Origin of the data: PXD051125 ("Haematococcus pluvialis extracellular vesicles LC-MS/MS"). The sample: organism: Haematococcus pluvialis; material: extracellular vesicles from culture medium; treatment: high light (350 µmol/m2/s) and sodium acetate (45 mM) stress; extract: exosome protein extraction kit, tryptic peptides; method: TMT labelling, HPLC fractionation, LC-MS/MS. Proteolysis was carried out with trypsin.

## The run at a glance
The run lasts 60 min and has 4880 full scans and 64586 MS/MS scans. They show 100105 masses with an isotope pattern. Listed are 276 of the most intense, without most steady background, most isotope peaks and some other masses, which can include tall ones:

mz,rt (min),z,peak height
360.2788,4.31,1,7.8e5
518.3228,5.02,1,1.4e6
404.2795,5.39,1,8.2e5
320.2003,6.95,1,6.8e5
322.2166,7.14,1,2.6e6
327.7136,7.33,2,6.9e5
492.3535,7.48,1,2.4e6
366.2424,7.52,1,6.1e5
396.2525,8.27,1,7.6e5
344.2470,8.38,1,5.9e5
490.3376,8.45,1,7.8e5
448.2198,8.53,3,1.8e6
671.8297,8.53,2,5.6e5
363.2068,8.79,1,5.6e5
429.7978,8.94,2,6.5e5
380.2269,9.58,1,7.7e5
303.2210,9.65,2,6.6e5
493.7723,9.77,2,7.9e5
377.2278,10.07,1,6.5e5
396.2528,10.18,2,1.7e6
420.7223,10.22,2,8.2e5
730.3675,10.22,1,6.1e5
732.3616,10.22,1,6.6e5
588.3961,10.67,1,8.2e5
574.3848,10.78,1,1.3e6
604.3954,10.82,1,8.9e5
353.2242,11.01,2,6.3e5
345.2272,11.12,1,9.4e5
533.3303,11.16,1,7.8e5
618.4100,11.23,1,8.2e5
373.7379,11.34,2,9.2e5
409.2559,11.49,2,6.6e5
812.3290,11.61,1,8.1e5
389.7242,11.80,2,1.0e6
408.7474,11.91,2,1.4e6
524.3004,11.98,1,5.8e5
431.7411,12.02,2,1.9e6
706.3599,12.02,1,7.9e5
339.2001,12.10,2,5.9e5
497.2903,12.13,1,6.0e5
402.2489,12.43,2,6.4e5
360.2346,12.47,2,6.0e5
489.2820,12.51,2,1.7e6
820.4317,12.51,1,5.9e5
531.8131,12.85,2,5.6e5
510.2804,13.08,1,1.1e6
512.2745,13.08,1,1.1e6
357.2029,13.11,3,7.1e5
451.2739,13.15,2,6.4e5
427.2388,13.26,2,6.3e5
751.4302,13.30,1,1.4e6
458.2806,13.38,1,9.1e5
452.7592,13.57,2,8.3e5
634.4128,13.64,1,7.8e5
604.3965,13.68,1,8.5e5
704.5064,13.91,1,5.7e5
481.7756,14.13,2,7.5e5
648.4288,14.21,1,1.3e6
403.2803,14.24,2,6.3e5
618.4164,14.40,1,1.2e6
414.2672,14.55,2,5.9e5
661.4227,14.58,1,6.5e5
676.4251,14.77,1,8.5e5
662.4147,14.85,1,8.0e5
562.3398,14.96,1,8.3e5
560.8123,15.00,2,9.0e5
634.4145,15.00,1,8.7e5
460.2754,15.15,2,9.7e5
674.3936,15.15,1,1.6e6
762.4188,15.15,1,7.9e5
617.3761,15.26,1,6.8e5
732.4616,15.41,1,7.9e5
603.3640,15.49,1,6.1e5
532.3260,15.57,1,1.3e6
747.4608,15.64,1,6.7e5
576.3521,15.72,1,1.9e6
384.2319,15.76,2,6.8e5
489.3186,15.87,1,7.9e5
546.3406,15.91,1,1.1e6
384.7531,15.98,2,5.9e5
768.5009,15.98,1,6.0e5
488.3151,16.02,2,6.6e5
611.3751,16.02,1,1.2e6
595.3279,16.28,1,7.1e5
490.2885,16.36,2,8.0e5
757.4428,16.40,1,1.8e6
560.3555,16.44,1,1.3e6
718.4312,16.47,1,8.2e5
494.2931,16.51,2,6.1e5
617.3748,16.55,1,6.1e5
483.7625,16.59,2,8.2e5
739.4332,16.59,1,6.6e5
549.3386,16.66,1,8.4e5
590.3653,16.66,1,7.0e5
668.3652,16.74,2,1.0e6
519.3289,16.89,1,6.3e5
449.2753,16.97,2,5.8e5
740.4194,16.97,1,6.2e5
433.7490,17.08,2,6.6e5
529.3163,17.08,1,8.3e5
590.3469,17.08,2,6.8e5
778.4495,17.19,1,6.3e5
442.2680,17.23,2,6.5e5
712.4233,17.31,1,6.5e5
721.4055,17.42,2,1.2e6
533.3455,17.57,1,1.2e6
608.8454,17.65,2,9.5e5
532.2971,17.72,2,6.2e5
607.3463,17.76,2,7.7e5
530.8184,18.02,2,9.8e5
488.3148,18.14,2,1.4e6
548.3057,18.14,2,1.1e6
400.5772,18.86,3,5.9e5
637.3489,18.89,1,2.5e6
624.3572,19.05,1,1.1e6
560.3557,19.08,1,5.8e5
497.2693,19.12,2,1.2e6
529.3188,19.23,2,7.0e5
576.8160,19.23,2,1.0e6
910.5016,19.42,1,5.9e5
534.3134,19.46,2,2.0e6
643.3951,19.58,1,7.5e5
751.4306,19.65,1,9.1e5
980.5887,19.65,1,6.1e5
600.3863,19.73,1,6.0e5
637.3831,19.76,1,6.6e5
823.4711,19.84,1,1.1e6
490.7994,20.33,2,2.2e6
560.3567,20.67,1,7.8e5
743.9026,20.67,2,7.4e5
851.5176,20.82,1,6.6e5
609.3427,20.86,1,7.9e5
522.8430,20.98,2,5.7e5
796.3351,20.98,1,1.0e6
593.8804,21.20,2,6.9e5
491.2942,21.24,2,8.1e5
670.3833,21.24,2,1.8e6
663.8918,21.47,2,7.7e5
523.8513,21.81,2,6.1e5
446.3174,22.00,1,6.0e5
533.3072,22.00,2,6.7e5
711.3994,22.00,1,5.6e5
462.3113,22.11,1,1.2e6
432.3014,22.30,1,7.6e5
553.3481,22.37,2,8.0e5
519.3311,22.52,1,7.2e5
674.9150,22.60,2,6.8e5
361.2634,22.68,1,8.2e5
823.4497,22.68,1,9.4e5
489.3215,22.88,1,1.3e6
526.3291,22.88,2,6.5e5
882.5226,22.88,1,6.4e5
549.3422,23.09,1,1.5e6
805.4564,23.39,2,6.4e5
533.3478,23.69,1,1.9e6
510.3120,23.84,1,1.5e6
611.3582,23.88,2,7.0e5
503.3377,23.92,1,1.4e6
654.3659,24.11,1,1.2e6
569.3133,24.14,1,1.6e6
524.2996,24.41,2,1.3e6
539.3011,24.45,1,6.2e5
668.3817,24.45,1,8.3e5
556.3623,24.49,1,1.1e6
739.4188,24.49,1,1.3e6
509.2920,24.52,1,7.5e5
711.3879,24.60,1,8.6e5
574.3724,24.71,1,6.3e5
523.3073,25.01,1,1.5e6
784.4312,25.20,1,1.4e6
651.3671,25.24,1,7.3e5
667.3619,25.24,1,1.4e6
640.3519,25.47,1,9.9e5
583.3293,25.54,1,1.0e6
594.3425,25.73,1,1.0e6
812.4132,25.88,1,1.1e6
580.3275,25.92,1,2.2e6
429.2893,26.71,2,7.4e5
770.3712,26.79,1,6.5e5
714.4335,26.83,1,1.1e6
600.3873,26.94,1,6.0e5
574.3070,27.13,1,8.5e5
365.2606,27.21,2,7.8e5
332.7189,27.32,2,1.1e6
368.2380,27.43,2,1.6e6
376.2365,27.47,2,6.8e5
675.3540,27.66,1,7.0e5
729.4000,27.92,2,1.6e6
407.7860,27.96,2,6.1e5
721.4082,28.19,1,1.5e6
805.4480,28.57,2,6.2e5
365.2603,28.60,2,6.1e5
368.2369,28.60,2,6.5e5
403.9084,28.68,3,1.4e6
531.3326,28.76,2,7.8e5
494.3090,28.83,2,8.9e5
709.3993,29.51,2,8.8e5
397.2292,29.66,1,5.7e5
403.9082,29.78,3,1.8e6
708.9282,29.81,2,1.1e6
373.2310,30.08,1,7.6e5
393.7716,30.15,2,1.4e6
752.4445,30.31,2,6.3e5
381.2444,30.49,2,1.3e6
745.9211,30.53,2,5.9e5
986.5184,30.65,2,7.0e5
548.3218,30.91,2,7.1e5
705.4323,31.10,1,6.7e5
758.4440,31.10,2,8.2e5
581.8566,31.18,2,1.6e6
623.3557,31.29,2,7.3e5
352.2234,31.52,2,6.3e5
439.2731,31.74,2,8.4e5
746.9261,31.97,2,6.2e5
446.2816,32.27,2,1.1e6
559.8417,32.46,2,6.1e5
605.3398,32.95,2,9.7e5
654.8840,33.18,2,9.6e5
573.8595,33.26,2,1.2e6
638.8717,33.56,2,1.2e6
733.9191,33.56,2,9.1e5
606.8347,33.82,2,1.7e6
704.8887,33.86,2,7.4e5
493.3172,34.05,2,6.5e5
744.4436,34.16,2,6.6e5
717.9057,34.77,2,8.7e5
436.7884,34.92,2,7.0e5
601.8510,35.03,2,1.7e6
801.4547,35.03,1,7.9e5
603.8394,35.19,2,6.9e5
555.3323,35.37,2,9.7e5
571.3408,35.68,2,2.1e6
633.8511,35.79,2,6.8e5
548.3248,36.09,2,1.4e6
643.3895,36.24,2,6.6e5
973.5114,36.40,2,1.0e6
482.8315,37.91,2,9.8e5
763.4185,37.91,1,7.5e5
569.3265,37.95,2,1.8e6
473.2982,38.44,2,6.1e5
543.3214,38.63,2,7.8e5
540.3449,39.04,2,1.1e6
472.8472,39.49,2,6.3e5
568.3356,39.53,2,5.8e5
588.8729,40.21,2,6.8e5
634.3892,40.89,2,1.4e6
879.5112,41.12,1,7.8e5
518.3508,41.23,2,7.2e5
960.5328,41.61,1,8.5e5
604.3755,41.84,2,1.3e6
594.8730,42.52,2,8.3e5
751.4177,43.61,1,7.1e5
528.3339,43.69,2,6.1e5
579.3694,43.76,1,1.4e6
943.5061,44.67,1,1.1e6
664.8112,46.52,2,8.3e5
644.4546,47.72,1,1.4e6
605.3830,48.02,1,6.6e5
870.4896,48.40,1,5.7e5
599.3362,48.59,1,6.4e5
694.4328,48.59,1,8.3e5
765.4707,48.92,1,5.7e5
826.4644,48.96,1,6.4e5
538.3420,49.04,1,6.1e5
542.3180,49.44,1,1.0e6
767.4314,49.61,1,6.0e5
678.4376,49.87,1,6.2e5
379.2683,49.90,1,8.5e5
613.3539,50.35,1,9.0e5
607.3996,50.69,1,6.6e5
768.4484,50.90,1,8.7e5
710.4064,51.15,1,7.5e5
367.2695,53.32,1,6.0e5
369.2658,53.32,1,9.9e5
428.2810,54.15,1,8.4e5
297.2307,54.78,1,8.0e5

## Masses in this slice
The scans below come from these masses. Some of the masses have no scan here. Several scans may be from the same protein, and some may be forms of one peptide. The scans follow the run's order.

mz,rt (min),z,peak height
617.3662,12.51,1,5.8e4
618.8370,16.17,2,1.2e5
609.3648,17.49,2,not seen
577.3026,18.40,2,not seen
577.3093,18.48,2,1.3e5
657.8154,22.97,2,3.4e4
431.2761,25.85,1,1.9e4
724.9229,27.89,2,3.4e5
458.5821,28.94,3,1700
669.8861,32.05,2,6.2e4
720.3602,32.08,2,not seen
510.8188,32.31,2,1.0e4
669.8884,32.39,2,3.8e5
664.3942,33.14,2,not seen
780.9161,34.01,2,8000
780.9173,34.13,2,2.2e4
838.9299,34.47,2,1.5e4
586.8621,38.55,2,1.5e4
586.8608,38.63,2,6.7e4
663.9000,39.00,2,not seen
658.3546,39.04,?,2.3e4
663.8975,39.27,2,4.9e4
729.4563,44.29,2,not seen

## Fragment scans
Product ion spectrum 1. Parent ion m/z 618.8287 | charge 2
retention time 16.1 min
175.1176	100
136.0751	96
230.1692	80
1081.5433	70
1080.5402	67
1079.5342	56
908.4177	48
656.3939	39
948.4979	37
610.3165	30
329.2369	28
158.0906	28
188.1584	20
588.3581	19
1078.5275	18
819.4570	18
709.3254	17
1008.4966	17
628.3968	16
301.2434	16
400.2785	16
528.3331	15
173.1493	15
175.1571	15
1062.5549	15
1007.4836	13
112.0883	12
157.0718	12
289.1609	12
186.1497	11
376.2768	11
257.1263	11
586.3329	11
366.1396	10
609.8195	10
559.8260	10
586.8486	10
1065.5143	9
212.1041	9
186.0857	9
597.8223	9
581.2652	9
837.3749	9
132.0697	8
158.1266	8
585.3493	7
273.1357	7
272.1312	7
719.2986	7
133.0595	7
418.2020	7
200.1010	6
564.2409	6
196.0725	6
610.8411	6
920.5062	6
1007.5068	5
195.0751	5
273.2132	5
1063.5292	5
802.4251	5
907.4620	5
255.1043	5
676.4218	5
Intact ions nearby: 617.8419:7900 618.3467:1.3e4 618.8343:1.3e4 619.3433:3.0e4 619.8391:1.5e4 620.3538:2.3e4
Fragment annotation: y1 175.1176, y2 289.1609, y3 418.2020, y4 581.2652, y6 709.3254, y7 837.3749, y8 908.4177, b1 329.2369, b2 400.2785, b3 528.3331, b4 585.3493, b5 656.3939, b6 819.4570, b7 948.4979, b8 1062.5549, y1-NH3 158.0906, y2-NH3 272.1312, y4-NH3 564.2409, b6-NH3 802.4251, a1 301.2434, a5 628.3968, a7 920.5062, p-H2O 2+ 609.8195, p-NH3 2+ 610.3165, internal-QG 186.0857, internal-AQ 200.1010, imm Y 136.0751, tag ion 230.1692
Candidate peptides:
#1 [+229.1629]-VAQGAYENR: 99%

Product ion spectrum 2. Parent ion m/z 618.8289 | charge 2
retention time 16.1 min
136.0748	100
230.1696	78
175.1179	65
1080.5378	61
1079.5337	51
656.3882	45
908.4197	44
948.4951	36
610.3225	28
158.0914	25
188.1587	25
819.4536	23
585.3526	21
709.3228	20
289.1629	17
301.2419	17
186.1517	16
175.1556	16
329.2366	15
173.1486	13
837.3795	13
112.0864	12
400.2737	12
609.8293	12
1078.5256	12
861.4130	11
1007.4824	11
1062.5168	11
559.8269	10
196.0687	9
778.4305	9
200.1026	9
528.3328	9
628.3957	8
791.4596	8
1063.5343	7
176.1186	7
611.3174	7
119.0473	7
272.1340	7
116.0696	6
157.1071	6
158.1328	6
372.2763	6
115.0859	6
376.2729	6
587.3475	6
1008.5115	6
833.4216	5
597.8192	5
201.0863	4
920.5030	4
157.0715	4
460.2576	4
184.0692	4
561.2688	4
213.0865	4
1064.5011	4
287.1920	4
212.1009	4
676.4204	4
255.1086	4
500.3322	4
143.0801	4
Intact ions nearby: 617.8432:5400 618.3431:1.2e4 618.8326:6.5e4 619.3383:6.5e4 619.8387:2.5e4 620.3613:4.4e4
Same precursor as scan 1 and at about the same time. Shared peaks include that scan's b5, b6, b7, y1, y2, y6, y7 and y8.
Fragment annotation: y1 175.1179, y2 289.1629, y6 709.3228, y7 837.3795, y8 908.4197, b1 329.2366, b2 400.2737, b3 528.3328, b4 585.3526, b5 656.3882, b6 819.4536, b7 948.4951, y1-H2O 157.1071, y1-NH3 158.0914, y2-NH3 272.1340, a1 301.2419, a2 372.2763, a3 500.3322, a5 628.3957, a6 791.4596, a7 920.5030, internal-AQ 200.1026, imm R-NH3 112.0864, imm Y 136.0748, tag ion 230.1696
Candidate peptides:
#1 [+229.1629]-VAQGAYENR: 99%

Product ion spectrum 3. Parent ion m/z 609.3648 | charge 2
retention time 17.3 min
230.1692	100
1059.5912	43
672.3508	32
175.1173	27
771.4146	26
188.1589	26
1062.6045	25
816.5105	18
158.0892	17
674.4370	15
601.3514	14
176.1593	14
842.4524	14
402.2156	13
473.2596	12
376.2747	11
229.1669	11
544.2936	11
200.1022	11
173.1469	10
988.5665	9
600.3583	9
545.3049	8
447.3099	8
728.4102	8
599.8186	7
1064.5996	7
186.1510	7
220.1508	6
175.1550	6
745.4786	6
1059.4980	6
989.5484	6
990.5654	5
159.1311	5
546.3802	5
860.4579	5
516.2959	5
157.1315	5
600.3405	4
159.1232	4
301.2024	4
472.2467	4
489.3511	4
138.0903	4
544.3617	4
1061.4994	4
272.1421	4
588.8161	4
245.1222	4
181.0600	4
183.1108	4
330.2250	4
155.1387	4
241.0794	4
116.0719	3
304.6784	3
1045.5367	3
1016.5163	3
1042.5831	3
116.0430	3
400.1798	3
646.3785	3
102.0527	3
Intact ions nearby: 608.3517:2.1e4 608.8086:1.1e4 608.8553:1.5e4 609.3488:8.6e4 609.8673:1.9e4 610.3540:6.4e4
Fragment annotation: y1 376.2747, y2 447.3099, y3 546.3802, y4 674.4370, y5 745.4786, y6 816.5105, b2 402.2156, b3 473.2596, b4 544.2936, b5 672.3508, b6 771.4146, b7 842.4524, a4 516.2959, p-H2O 2+ 600.3583, tag ion 230.1692
Candidate peptides:
#1 [+229.1629]-GDAAQVAK[+229.1629]: 99%

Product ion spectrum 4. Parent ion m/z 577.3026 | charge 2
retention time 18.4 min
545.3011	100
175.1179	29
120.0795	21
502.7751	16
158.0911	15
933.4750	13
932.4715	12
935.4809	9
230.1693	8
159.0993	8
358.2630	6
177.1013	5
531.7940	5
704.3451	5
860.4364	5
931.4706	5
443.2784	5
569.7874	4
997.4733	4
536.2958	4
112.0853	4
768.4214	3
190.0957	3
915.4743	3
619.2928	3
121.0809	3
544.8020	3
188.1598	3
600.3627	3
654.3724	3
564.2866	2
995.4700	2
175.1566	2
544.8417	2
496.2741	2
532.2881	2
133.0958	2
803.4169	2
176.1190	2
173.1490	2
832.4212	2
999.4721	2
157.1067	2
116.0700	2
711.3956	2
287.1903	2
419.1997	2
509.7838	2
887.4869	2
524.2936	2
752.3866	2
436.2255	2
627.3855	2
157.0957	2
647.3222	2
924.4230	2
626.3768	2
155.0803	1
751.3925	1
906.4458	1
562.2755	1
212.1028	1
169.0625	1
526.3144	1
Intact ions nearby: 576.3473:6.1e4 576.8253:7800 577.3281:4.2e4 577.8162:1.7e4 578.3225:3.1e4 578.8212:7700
Fragment annotation: y1 175.1179, y4 436.2255, y5 564.2866, b1 287.1903, b3 443.2784, b7 832.4212, y1-H2O 157.1067, y1-NH3 158.0911, y4-NH3 419.1997, y6-CH4SO 647.3222, y7-CH4SO 704.3451, y8-CH4SO 803.4169, b4-CH4SO 526.3144, b5-CH4SO 654.3724, b6-CH4SO 711.3956, b7-CH4SO 768.4214, a2 358.2630, p-CH4SO 2+ 545.3011, imm R-NH3 112.0853, imm F 120.0795, tag ion 230.1693, y1 isotope 176.1190
Candidate peptides:
#1 [+229.1629]-GVGM[+15.9949]QGGFR: 99%

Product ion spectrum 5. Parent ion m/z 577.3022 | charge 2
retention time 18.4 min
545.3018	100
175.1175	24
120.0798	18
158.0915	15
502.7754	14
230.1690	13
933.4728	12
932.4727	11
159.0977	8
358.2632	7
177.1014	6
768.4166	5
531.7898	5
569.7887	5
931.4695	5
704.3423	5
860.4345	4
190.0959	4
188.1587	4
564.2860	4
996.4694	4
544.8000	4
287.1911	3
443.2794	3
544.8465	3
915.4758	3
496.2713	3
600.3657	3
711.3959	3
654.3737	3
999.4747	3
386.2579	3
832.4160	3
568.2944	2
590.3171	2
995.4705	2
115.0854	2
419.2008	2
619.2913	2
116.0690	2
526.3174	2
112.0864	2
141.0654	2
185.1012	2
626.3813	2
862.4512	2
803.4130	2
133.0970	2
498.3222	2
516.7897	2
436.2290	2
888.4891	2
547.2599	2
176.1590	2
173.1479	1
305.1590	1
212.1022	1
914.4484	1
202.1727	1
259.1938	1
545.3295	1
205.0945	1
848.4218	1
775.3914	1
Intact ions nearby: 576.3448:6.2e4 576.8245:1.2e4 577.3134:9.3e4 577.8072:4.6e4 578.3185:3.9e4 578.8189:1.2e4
The same precursor as scan 4 and at about the same time. Shared peaks include that scan's b1, b3, b7, y1, y4 and y5.
Fragment annotation: y1 175.1175, y4 436.2290, y5 564.2860, b1 287.1911, b2 386.2579, b3 443.2794, b4 590.3171, b6 775.3914, b7 832.4160, y1-NH3 158.0915, y2-NH3 305.1590, y4-NH3 419.2008, y5-NH3 547.2599, y7-CH4SO 704.3423, y8-CH4SO 803.4130, b4-CH4SO 526.3174, b5-CH4SO 654.3737, b6-CH4SO 711.3959, b7-CH4SO 768.4166, a1 259.1938, a2 358.2632, p-CH4SO 2+ 545.3018, p-H2O 2+ 568.2944, imm R-NH3 112.0864, imm F 120.0798, tag ion 230.1690
Candidate peptides:
#1 [+229.1629]-GVGM[+15.9949]QGGFR: 99%

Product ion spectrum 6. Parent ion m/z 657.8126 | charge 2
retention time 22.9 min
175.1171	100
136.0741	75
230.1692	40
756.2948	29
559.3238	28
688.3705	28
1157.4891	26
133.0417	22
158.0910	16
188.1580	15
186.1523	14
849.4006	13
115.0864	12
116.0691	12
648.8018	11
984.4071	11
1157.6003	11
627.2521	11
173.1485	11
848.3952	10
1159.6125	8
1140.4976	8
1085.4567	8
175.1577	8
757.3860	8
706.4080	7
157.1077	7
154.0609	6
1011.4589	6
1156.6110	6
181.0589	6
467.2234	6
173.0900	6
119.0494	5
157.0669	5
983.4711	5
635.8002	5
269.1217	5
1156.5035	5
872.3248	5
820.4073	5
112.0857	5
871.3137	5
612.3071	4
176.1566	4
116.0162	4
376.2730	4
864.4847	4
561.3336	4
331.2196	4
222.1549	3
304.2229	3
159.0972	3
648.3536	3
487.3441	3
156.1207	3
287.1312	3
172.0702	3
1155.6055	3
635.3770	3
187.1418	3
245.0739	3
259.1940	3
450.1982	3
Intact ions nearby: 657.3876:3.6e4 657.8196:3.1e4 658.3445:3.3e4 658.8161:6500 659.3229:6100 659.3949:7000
Fragment annotation: y1 175.1171, y3 467.2234, y4 627.2521, y5 756.2948, y6 871.3137, y7 984.4071, b1 331.2196, b3 559.3238, b4 688.3705, b5 848.3952, b6 1011.4589, b7 1140.4976, y1-H2O 157.1077, y1-NH3 158.0910, y2-NH3 287.1312, y3-NH3 450.1982, a5 820.4073, a6 983.4711, p-H2O 2+ 648.8018, internal-DE 245.0739, imm R-NH3 112.0857, imm C(cam) 133.0417, imm Y 136.0741, tag ion 230.1692, y6 isotope 872.3248
Candidate peptides:
#1 [+229.1629]-TLDEC[+57.0215]YER: 99%

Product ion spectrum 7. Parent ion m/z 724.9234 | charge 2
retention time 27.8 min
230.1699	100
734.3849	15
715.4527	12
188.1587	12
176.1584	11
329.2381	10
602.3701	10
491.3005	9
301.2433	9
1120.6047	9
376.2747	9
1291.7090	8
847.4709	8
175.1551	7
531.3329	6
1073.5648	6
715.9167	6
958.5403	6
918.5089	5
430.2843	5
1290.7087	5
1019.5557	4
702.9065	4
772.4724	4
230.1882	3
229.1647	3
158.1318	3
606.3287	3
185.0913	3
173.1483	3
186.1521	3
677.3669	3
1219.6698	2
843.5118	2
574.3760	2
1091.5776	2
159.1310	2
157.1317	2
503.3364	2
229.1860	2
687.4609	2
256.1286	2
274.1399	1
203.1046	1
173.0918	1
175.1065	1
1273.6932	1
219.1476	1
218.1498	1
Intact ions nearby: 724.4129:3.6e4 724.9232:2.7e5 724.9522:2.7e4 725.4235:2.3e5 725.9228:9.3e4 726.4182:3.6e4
Fragment annotation: y1 376.2747, y2 491.3005, y3 606.3287, y4 734.3849, y5 847.4709, b4 602.3701, b5 715.4527, b6 843.5118, b7 958.5403, b8 1073.5648, a4 574.3760, a5 687.4609, p-H2O 2+ 715.9167, tag ion 230.1699
Candidate peptides:
#1 [+229.1629]-TIASLQDDK[+229.1629]: 50%
#2 [+229.1629]-TISALQDDK[+229.1629]: 25%
#3 another sequence or form: 25%
These differ by one swap of neighbours.

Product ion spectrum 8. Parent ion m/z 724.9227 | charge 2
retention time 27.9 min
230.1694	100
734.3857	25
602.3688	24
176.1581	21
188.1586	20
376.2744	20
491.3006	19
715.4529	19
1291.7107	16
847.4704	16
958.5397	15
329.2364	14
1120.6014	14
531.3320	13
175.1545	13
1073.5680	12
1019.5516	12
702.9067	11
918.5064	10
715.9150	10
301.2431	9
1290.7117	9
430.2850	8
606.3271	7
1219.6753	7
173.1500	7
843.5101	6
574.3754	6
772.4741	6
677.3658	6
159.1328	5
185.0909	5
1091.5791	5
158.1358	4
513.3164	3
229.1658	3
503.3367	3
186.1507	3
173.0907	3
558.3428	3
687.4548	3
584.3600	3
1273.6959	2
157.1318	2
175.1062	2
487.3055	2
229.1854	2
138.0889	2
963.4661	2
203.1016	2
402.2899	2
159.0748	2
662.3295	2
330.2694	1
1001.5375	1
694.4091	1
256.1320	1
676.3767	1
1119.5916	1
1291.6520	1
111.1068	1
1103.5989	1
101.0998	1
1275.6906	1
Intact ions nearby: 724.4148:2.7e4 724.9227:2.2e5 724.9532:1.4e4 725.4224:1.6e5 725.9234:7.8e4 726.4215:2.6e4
Fragment annotation: y1 376.2744, y2 491.3006, y3 606.3271, y4 734.3857, y5 847.4704, y6 918.5064, b3 531.3320, b4 602.3688, b5 715.4529, b6 843.5101, b7 958.5397, b8 1073.5680, b3-H2O 513.3164, b4-H2O 584.3600, a3 503.3367, a4 574.3754, a5 687.4548, p-H2O 2+ 715.9150, tag ion 230.1694
Candidate peptides:
#1 [+229.1629]-TISALQDDK[+229.1629]: 55%
#2 [+229.1629]-TIASLQDDK[+229.1629]: 10%
#3 another sequence or form: 35%
These differ by one swap of neighbours.

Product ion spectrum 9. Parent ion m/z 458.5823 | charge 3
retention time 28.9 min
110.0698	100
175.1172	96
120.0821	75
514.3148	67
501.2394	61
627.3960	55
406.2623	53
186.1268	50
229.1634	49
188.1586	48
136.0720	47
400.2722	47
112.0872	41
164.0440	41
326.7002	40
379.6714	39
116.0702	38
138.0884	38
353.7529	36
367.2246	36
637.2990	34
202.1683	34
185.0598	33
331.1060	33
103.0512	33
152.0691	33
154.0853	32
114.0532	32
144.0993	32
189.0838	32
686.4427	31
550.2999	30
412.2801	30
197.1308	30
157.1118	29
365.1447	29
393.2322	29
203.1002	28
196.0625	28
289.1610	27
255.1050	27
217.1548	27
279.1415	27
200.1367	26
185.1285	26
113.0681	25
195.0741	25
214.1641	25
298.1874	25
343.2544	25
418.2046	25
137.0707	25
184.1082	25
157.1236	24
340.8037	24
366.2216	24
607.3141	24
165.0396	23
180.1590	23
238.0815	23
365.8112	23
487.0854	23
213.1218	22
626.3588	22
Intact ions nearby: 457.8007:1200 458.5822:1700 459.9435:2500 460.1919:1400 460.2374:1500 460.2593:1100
Fragment annotation: y1 175.1172, y4 550.2999, y5 607.3141, b1 367.2246, b4 2+ 326.7002, imm H 110.0698, imm R-NH3 112.0872, imm F 120.0821
Candidate peptides:
#1 [+229.1629]-HALTDGFEVR: 55%
#2 another sequence or form: 45%

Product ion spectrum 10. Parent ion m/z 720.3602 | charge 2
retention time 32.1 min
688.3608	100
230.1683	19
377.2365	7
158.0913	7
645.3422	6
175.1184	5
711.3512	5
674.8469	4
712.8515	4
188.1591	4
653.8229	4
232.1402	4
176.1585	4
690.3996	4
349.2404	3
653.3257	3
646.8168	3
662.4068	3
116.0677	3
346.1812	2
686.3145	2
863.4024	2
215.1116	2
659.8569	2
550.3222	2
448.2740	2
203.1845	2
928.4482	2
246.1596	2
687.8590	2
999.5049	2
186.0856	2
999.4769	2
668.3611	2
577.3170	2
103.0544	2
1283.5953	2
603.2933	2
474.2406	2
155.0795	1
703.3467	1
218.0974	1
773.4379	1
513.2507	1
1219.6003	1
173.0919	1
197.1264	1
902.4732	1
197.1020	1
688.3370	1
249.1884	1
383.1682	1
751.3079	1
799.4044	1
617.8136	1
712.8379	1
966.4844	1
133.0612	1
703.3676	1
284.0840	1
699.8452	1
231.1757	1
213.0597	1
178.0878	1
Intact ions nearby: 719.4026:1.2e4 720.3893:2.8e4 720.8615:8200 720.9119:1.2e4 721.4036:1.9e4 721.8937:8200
Fragment annotation: y1 175.1184, y2 232.1402, y4 346.1812, y6 474.2406, y9 863.4024, b1 377.2365, b2 448.2740, b3 577.3170, b4 690.3996, b6 966.4844, y1-NH3 158.0913, y2-NH3 215.1116, y9-CH4SO 799.4044, y10-CH4SO 928.4482, y11-CH4SO 999.4769, b5-CH4SO 773.4379, b6-CH4SO 902.4732, a1 349.2404, a4 662.4068, p-CH4SO 2+ 688.3608, p-H2O 2+ 711.3512, tag ion 230.1683
Candidate peptides:
#1 [+229.1629]-FAELM[+15.9949]EGAGGGR: 99%

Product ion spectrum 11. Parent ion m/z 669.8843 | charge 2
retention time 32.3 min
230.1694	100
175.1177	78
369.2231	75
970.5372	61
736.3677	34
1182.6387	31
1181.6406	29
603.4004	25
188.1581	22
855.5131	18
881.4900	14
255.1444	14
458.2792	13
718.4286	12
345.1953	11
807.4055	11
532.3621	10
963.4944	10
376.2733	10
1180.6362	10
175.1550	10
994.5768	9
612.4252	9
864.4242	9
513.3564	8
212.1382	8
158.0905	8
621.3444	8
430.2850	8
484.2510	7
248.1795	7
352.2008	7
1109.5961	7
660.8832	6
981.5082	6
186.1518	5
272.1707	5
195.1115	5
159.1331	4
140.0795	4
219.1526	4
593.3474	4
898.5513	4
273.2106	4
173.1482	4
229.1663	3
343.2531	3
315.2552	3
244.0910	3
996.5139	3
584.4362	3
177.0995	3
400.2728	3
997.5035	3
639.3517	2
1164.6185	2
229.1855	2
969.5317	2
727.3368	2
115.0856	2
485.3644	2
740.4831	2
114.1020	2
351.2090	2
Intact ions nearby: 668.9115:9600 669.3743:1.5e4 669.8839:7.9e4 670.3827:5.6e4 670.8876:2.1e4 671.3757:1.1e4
Fragment annotation: y1 175.1177, y2 272.1707, y3 369.2231, y4 484.2510, y6 727.3368, y9 996.5139, b1 343.2531, b2 400.2728, b3 513.3564, b4 612.4252, b5 740.4831, b6 855.5131, b7 970.5372, y1-NH3 158.0905, y2-NH3 255.1444, y3-NH3 352.2008, a1 315.2552, a3 485.3644, p-H2O 2+ 660.8832, tag ion 230.1694
Candidate peptides:
#1 [+229.1629]-LGLVQDDPPR: 99%

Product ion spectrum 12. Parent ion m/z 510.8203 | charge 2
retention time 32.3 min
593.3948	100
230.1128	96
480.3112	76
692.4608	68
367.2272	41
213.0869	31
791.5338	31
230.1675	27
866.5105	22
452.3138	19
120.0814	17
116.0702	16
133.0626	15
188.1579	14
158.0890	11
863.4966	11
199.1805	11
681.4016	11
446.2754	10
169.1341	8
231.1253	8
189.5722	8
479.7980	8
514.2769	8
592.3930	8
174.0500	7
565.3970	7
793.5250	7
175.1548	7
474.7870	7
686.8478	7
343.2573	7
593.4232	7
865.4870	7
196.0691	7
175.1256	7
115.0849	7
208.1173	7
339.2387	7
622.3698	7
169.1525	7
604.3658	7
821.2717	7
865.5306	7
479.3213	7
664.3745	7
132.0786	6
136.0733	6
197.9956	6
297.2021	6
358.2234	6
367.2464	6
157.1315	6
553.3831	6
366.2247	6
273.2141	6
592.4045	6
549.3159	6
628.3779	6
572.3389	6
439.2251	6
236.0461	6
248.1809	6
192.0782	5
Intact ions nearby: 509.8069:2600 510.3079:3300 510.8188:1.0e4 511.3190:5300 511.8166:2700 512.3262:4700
Fragment annotation: y1 133.0626, y2 230.1128, b1 367.2272, b2 480.3112, b3 593.3948, b4 692.4608, b5 791.5338, y2-NH3 213.0869, a2 452.3138, a3 565.3970, tag ion 230.1675
Candidate peptides:
#1 [+229.1629]-HLIVVPN: 98%

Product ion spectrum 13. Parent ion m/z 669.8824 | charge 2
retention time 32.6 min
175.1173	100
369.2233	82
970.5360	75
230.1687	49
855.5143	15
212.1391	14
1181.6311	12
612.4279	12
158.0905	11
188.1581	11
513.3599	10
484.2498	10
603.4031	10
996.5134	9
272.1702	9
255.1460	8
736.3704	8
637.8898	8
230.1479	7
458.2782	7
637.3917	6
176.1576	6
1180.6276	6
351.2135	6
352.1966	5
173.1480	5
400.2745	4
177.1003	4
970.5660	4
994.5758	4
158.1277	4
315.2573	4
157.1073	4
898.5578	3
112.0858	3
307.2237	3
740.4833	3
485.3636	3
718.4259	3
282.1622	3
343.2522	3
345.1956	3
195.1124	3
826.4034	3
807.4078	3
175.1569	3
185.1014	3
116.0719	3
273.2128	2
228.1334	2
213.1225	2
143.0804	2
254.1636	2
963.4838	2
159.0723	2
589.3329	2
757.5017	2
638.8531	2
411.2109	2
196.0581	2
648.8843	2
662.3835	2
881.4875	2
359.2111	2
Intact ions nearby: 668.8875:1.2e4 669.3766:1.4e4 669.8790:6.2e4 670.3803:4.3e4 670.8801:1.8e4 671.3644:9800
The same precursor as scan 11 and at about the same time. Shared peaks include that scan's b5, b6, b7, y1, y2, y3, y4 and y9.
Fragment annotation: y1 175.1173, y2 272.1702, y3 369.2233, y4 484.2498, y7 826.4034, y9 996.5134, b1 343.2522, b2 400.2745, b3 513.3599, b4 612.4279, b5 740.4833, b6 855.5143, b7 970.5360, y1-H2O 157.1073, y1-NH3 158.0905, y2-NH3 255.1460, y3-H2O 351.2135, y3-NH3 352.1966, a1 315.2573, a3 485.3636, internal-PP 195.1124, internal-VQ 228.1334, imm R-NH3 112.0858, tag ion 230.1687
Candidate peptides:
#1 [+229.1629]-LGLVQDDPPR: 99%

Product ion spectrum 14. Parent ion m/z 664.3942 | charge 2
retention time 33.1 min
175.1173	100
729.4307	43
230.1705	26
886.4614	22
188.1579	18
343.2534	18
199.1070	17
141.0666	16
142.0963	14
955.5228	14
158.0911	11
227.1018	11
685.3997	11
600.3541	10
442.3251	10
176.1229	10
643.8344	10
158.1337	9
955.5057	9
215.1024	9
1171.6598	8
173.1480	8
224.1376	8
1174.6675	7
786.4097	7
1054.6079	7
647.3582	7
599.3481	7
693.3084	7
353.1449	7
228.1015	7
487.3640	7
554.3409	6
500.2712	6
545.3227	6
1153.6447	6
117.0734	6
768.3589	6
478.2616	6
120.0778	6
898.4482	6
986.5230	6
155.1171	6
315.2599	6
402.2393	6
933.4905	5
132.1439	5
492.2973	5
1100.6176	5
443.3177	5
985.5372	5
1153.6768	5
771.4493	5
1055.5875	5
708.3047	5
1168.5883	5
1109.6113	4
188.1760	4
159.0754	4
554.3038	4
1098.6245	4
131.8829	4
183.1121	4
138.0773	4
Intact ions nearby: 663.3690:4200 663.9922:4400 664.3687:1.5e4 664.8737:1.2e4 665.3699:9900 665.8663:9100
Fragment annotation: y1 175.1173, y5 599.3481, y7 771.4493, y8 886.4614, y9 985.5372, b1 343.2534, b2 442.3251, b5 729.4307, b7 955.5228, b8 1054.6079, b9 1153.6768, y1-NH3 158.0911, a1 315.2599, tag ion 230.1705, y1 isotope 176.1229
Candidate peptides:
#1 [+229.1629]-LVDATPEVVR: 99%

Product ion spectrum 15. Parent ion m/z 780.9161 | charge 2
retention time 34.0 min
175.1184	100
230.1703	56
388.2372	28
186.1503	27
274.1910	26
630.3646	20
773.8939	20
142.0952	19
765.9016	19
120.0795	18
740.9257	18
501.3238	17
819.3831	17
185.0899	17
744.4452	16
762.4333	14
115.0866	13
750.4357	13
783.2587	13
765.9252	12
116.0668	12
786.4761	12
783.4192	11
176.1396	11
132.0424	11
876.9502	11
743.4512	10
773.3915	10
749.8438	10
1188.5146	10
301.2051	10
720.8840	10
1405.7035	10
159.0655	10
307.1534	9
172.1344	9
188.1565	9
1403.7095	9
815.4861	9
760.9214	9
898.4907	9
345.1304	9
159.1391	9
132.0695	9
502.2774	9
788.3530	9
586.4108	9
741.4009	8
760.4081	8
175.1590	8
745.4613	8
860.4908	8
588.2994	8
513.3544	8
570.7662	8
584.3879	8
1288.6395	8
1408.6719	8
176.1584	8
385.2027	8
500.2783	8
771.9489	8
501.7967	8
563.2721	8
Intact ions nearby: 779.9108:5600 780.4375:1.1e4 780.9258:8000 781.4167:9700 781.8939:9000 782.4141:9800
Fragment annotation: y1 175.1184, y2 274.1910, y4 500.2783, b2 388.2372, b3 501.3238, b4 630.3646, b5 743.4512, tag ion 230.1703
Candidate peptides:
#1 [+229.1629]-SALELAC[+57.0215]SPEVR: 99%

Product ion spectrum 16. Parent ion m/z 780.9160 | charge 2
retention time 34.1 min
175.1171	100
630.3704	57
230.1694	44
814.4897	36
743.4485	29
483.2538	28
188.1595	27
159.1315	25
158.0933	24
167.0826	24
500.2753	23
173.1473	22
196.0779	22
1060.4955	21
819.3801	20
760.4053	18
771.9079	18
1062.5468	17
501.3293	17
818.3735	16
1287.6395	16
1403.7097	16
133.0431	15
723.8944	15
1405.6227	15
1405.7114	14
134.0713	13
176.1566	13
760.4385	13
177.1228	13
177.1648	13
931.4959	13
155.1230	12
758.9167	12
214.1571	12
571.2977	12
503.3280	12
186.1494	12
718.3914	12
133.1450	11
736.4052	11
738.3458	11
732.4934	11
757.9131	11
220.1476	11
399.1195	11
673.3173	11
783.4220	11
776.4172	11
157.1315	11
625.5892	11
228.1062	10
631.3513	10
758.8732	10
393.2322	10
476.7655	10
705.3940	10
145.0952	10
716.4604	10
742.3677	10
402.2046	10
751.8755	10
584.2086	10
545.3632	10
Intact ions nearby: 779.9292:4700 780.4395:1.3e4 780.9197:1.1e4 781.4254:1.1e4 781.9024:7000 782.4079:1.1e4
Same precursor as scan 15 and at about the same time. Recurring here: that scan's b3, b4, b5, y1 and y4.
Fragment annotation: y1 175.1171, y4 500.2753, y7 818.3735, y9 1060.4955, b3 501.3293, b4 630.3704, b5 743.4485, b6 814.4897, b10 1287.6395, y1-NH3 158.0933, y4-NH3 483.2538, p-H2O 2+ 771.9079, imm C(cam) 133.0431, tag ion 230.1694
Candidate peptides:
#1 [+229.1629]-SALELAC[+57.0215]SPEVR: 99%

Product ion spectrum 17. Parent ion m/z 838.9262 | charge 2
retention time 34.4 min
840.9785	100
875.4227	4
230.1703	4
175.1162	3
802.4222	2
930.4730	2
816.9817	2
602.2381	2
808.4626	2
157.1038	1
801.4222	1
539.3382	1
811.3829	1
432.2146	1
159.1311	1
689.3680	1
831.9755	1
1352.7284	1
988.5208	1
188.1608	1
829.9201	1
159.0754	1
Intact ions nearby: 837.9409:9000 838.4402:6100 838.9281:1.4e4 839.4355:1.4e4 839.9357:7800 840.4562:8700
Fragment annotation: y1 175.1162, y7 802.4222, b5 689.3680, b7 875.4227, b8 988.5208, p-H2O 2+ 829.9201, tag ion 230.1703
Candidate peptides:
#1 [+229.1629]-SDGSLADLC[+57.0215]VSPAR: 90%

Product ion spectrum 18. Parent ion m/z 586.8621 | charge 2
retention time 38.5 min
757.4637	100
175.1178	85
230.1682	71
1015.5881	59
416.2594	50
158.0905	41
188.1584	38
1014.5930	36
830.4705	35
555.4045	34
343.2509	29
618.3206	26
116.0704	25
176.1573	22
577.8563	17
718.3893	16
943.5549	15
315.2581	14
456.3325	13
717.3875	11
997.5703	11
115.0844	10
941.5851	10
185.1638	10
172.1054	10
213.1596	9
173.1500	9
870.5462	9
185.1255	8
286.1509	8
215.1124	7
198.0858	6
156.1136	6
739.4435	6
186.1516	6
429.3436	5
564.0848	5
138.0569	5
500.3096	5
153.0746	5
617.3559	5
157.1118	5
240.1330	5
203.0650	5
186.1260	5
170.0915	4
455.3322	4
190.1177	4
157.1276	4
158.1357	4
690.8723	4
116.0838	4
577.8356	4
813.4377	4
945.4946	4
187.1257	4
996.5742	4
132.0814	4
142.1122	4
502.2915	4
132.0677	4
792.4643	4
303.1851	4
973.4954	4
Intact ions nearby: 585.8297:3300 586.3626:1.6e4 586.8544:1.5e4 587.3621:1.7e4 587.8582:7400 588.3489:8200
Fragment annotation: y1 175.1178, y4 416.2594, y6 618.3206, y7 717.3875, y8 830.4705, b1 343.2509, b2 456.3325, b3 555.4045, b5 757.4637, b6 870.5462, b7 941.5851, y1-NH3 158.0905, y2-NH3 215.1124, y3-NH3 286.1509, y8-NH3 813.4377, b5-H2O 739.4435, a1 315.2581, p-H2O 2+ 577.8563, internal-LV-CO 185.1638, internal-SD 203.0650, internal-LV 213.1596, tag ion 230.1682
Candidate peptides:
#1 [+229.1629]-ILVSDIAGR: 99%

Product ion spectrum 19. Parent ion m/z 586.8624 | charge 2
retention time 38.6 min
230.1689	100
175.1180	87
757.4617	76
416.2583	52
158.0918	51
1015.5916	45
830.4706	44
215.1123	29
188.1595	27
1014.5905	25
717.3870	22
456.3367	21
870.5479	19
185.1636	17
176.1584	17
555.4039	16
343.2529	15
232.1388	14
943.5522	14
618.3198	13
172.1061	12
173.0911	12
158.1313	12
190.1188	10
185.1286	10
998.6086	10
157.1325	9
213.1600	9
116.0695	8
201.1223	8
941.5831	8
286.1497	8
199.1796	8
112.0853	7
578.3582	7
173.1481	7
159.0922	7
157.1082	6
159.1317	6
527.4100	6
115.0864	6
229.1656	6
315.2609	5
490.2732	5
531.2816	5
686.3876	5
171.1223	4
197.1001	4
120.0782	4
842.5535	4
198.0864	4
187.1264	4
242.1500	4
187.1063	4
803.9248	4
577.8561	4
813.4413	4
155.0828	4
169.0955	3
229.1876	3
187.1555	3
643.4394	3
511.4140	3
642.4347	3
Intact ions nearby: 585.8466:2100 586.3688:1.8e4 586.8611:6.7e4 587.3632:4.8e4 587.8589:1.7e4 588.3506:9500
The same precursor as scan 18 and at about the same time. Shared peaks include that scan's b5, b6, b7, y1, y4, y6, y7 and y8.
Fragment annotation: y1 175.1180, y2 232.1388, y4 416.2583, y5 531.2816, y6 618.3198, y7 717.3870, y8 830.4706, b1 343.2529, b2 456.3367, b3 555.4039, b4 642.4347, b5 757.4617, b6 870.5479, b7 941.5831, b8 998.6086, y1-H2O 157.1082, y1-NH3 158.0918, y2-NH3 215.1123, y3-NH3 286.1497, y8-NH3 813.4413, a1 315.2609, a3 527.4100, a6 842.5535, p-H2O 2+ 577.8561, internal-IA-CO 157.1325, internal-VS-H2O 169.0955, internal-IA 185.1286, internal-LV-CO 185.1636, internal-VS 187.1063, internal-LV 213.1600, internal-IAG 242.1500, imm R-NH3 112.0853, tag ion 230.1689
Candidate peptides:
#1 [+229.1629]-ILVSDIAGR: 99%

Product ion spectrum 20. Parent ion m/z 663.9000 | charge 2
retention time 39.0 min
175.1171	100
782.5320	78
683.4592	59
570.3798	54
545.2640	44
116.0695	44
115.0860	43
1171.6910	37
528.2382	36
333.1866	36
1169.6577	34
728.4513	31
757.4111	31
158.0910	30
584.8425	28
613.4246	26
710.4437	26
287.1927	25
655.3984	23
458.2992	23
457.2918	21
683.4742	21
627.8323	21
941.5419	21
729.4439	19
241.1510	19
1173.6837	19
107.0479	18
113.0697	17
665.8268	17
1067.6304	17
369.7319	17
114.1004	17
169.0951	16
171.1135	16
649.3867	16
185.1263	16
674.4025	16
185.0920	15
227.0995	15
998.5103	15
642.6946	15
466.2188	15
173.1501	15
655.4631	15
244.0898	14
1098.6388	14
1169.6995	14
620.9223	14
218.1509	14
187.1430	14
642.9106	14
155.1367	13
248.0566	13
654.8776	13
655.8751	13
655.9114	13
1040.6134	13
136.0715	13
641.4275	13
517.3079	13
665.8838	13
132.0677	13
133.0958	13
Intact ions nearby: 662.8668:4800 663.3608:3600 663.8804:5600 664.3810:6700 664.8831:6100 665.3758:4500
Fragment annotation: y1 175.1171, y3 333.1866, y5 545.2640, y7 757.4111, y9 941.5419, y10 1040.6134, b1 287.1927, b3 457.2918, b4 570.3798, b5 683.4592, b6 782.5320, y1-NH3 158.0910, y5-NH3 528.2382, a5 655.4631, p-NH3 2+ 655.3984
Candidate peptides:
#1 [+229.1629]-GVALLVPDSAR: 99%

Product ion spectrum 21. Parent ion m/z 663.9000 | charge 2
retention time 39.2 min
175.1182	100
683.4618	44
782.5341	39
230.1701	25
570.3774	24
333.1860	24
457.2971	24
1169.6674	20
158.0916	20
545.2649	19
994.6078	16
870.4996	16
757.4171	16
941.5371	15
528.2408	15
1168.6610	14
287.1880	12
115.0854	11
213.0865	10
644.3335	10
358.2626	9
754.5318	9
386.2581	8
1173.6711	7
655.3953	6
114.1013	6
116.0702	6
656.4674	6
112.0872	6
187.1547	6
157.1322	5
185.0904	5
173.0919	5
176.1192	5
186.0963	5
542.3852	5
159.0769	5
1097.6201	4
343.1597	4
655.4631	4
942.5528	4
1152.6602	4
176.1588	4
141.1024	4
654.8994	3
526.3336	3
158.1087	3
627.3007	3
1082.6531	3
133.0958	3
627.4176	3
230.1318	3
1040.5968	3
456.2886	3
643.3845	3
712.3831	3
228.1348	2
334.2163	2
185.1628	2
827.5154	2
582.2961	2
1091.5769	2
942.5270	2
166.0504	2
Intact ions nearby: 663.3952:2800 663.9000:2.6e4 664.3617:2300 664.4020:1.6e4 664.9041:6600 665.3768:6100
Same precursor as scan 20 and at about the same time. The peaks in common include that scan's b5, b6, y1, y3, y5, y7, y9 and y10.
Fragment annotation: y1 175.1182, y3 333.1860, y5 545.2649, y6 644.3335, y7 757.4171, y8 870.4996, y9 941.5371, y10 1040.5968, b1 287.1880, b2 386.2581, b3 457.2971, b4 570.3774, b5 683.4618, b6 782.5341, b8 994.6078, y1-NH3 158.0916, y5-NH3 528.2408, y6-NH3 627.3007, a2 358.2626, a4 542.3852, a5 655.4631, a6 754.5318, internal-SA 159.0769, internal-PD-CO 185.0904, internal-PD 213.0865, imm R-NH3 112.0872, tag ion 230.1701, y1 isotope 176.1192
Candidate peptides:
#1 [+229.1629]-GVALLVPDSAR: 99%

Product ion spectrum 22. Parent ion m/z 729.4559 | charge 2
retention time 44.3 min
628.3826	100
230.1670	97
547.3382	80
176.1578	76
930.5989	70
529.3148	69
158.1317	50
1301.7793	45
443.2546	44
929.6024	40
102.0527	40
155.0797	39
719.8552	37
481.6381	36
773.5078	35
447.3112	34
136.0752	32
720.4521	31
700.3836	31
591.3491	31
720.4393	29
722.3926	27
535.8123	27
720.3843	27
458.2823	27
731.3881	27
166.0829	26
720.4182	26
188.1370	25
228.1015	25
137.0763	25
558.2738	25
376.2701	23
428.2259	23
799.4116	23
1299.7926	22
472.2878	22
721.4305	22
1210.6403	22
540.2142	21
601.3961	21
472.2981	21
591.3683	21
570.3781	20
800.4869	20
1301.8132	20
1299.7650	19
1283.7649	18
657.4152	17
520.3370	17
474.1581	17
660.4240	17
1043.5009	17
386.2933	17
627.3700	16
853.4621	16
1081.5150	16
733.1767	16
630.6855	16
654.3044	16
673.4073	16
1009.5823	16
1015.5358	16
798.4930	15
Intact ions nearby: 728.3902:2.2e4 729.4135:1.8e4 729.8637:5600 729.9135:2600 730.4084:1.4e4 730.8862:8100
Fragment annotation: y1 376.2701, y3 547.3382, y4 660.4240, y5 773.5078, y7 929.6024, b3 529.3148, b4 628.3826, b6 798.4930, a2 386.2933, p-H2O 2+ 720.4521
Candidate peptides:
#1 [+229.1629]-ALDVGLLNGK[+229.1629]: 99%

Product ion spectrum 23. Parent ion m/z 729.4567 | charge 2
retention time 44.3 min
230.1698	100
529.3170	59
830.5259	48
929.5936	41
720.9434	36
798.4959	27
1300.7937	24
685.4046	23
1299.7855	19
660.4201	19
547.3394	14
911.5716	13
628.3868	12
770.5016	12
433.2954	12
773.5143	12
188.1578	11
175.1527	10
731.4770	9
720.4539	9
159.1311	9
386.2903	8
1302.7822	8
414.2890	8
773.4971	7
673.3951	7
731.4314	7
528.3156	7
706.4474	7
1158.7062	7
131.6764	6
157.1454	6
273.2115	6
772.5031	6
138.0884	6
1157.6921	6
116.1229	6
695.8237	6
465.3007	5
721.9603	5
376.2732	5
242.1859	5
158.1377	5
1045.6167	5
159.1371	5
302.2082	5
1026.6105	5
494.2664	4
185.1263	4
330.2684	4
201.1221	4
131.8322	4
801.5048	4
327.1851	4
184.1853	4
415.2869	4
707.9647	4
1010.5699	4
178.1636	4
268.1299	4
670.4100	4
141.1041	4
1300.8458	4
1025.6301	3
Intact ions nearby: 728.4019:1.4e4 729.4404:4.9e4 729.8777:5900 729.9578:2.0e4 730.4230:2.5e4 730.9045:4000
Same precursor as scan 22 and at about the same time. Shared peaks include that scan's b3, b4, b6, y1, y3, y4, y5 and y7.
Fragment annotation: y1 376.2732, y2 433.2954, y3 547.3394, y4 660.4201, y5 773.5143, y6 830.5259, y7 929.5936, y7 2+ 465.3007, y9 1157.6921, b2 414.2890, b3 529.3170, b4 628.3868, b5 685.4046, b6 798.4959, b7 911.5716, y2-H2O 415.2869, y8-H2O 1026.6105, a1 273.2115, a2 386.2903, p-H2O 2+ 720.4539, p-NH3 2+ 720.9434, tag ion 230.1698
Candidate peptides:
#1 [+229.1629]-ALDVGLLNGK[+229.1629]: 99%

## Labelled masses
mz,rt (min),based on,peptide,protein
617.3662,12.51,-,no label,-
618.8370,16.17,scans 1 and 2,[+229.1629]-VAQGAYENR,Vacuolar proton pump subunit B (A0A6A0AEN8)
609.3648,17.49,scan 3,[+229.1629]-GDAAQVAK[+229.1629],Glyco_tran_28_C domain-containing protein (A0A699YYR4)
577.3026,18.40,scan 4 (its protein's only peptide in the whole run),[+229.1629]-GVGM[+15.9949]QGGFR,GLB1 (rests on one peptide)
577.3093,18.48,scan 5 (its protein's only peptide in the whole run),[+229.1629]-GVGM[+15.9949]QGGFR,GLB1 (rests on one peptide)
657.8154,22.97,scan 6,[+229.1629]-TLDEC[+57.0215]YER,Vacuolar proton pump subunit B (A0A6A0AEN8)
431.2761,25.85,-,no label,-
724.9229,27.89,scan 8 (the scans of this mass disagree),[+229.1629]-TISALQDDK[+229.1629] (uncertain),-
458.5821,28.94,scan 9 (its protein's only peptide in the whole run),[+229.1629]-HALTDGFEVR (uncertain),"Flagellar-associated protein 61 (A0A699YDA5), if the peptide is right (rests on one peptide)"
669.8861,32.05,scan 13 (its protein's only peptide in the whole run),[+229.1629]-LGLVQDDPPR,Uncharacterized protein (A0A6A0ADG8) (rests on one peptide)
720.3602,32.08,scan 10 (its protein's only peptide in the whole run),[+229.1629]-FAELM[+15.9949]EGAGGGR,Uncharacterized protein (A0A699Z9N1) (rests on one peptide)
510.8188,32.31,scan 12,[+229.1629]-HLIVVPN,Glyco_tran_28_C domain-containing protein (A0A699YYR4)
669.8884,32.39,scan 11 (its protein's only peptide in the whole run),[+229.1629]-LGLVQDDPPR,Uncharacterized protein (A0A6A0ADG8) (rests on one peptide)
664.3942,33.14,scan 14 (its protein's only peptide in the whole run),[+229.1629]-LVDATPEVVR,PPM-type phosphatase domain-containing protein (A0A699YH37) (rests on one peptide)
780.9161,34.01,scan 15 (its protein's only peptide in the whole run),[+229.1629]-SALELAC[+57.0215]SPEVR,ANK_REP_REGION domain-containing protein (A0A699YPM0) (rests on one peptide)
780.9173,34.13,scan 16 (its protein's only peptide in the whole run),[+229.1629]-SALELAC[+57.0215]SPEVR,ANK_REP_REGION domain-containing protein (A0A699YPM0) (rests on one peptide)
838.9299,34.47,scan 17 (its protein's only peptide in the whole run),[+229.1629]-SDGSLADLC[+57.0215]VSPAR,RNB domain-containing protein (A0A699Z924) (rests on one peptide)
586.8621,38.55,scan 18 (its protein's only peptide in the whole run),[+229.1629]-ILVSDIAGR,cysteine synthase (A0A699ZVU5) (rests on one peptide)
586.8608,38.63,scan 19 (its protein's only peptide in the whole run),[+229.1629]-ILVSDIAGR,cysteine synthase (A0A699ZVU5) (rests on one peptide)
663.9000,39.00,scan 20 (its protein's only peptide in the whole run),[+229.1629]-GVALLVPDSAR,Heme oxygenase (A0A6A0AFB3) (rests on one peptide)
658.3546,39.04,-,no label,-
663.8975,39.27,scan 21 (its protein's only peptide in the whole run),[+229.1629]-GVALLVPDSAR,Heme oxygenase (A0A6A0AFB3) (rests on one peptide)
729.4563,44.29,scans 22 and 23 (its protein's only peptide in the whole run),[+229.1629]-ALDVGLLNGK[+229.1629],DAGKc domain-containing protein (A0A699YU42) (rests on one peptide)

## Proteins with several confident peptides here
- Scans 1, 2 and 6: 2 peptides of Vacuolar proton pump subunit B (HaLaN_30128, A0A6A0AEN8, Haematococcus lacustris). These scans cover residues 76-84 and 112-119 of its 122 residues.
- Scans 3 and 12: 2 peptides of Glyco_tran_28_C domain-containing protein (HaLaN_10918, A0A699YYR4, Haematococcus lacustris). These scans cover residues 17-23 and 70-77 of its 88 residues.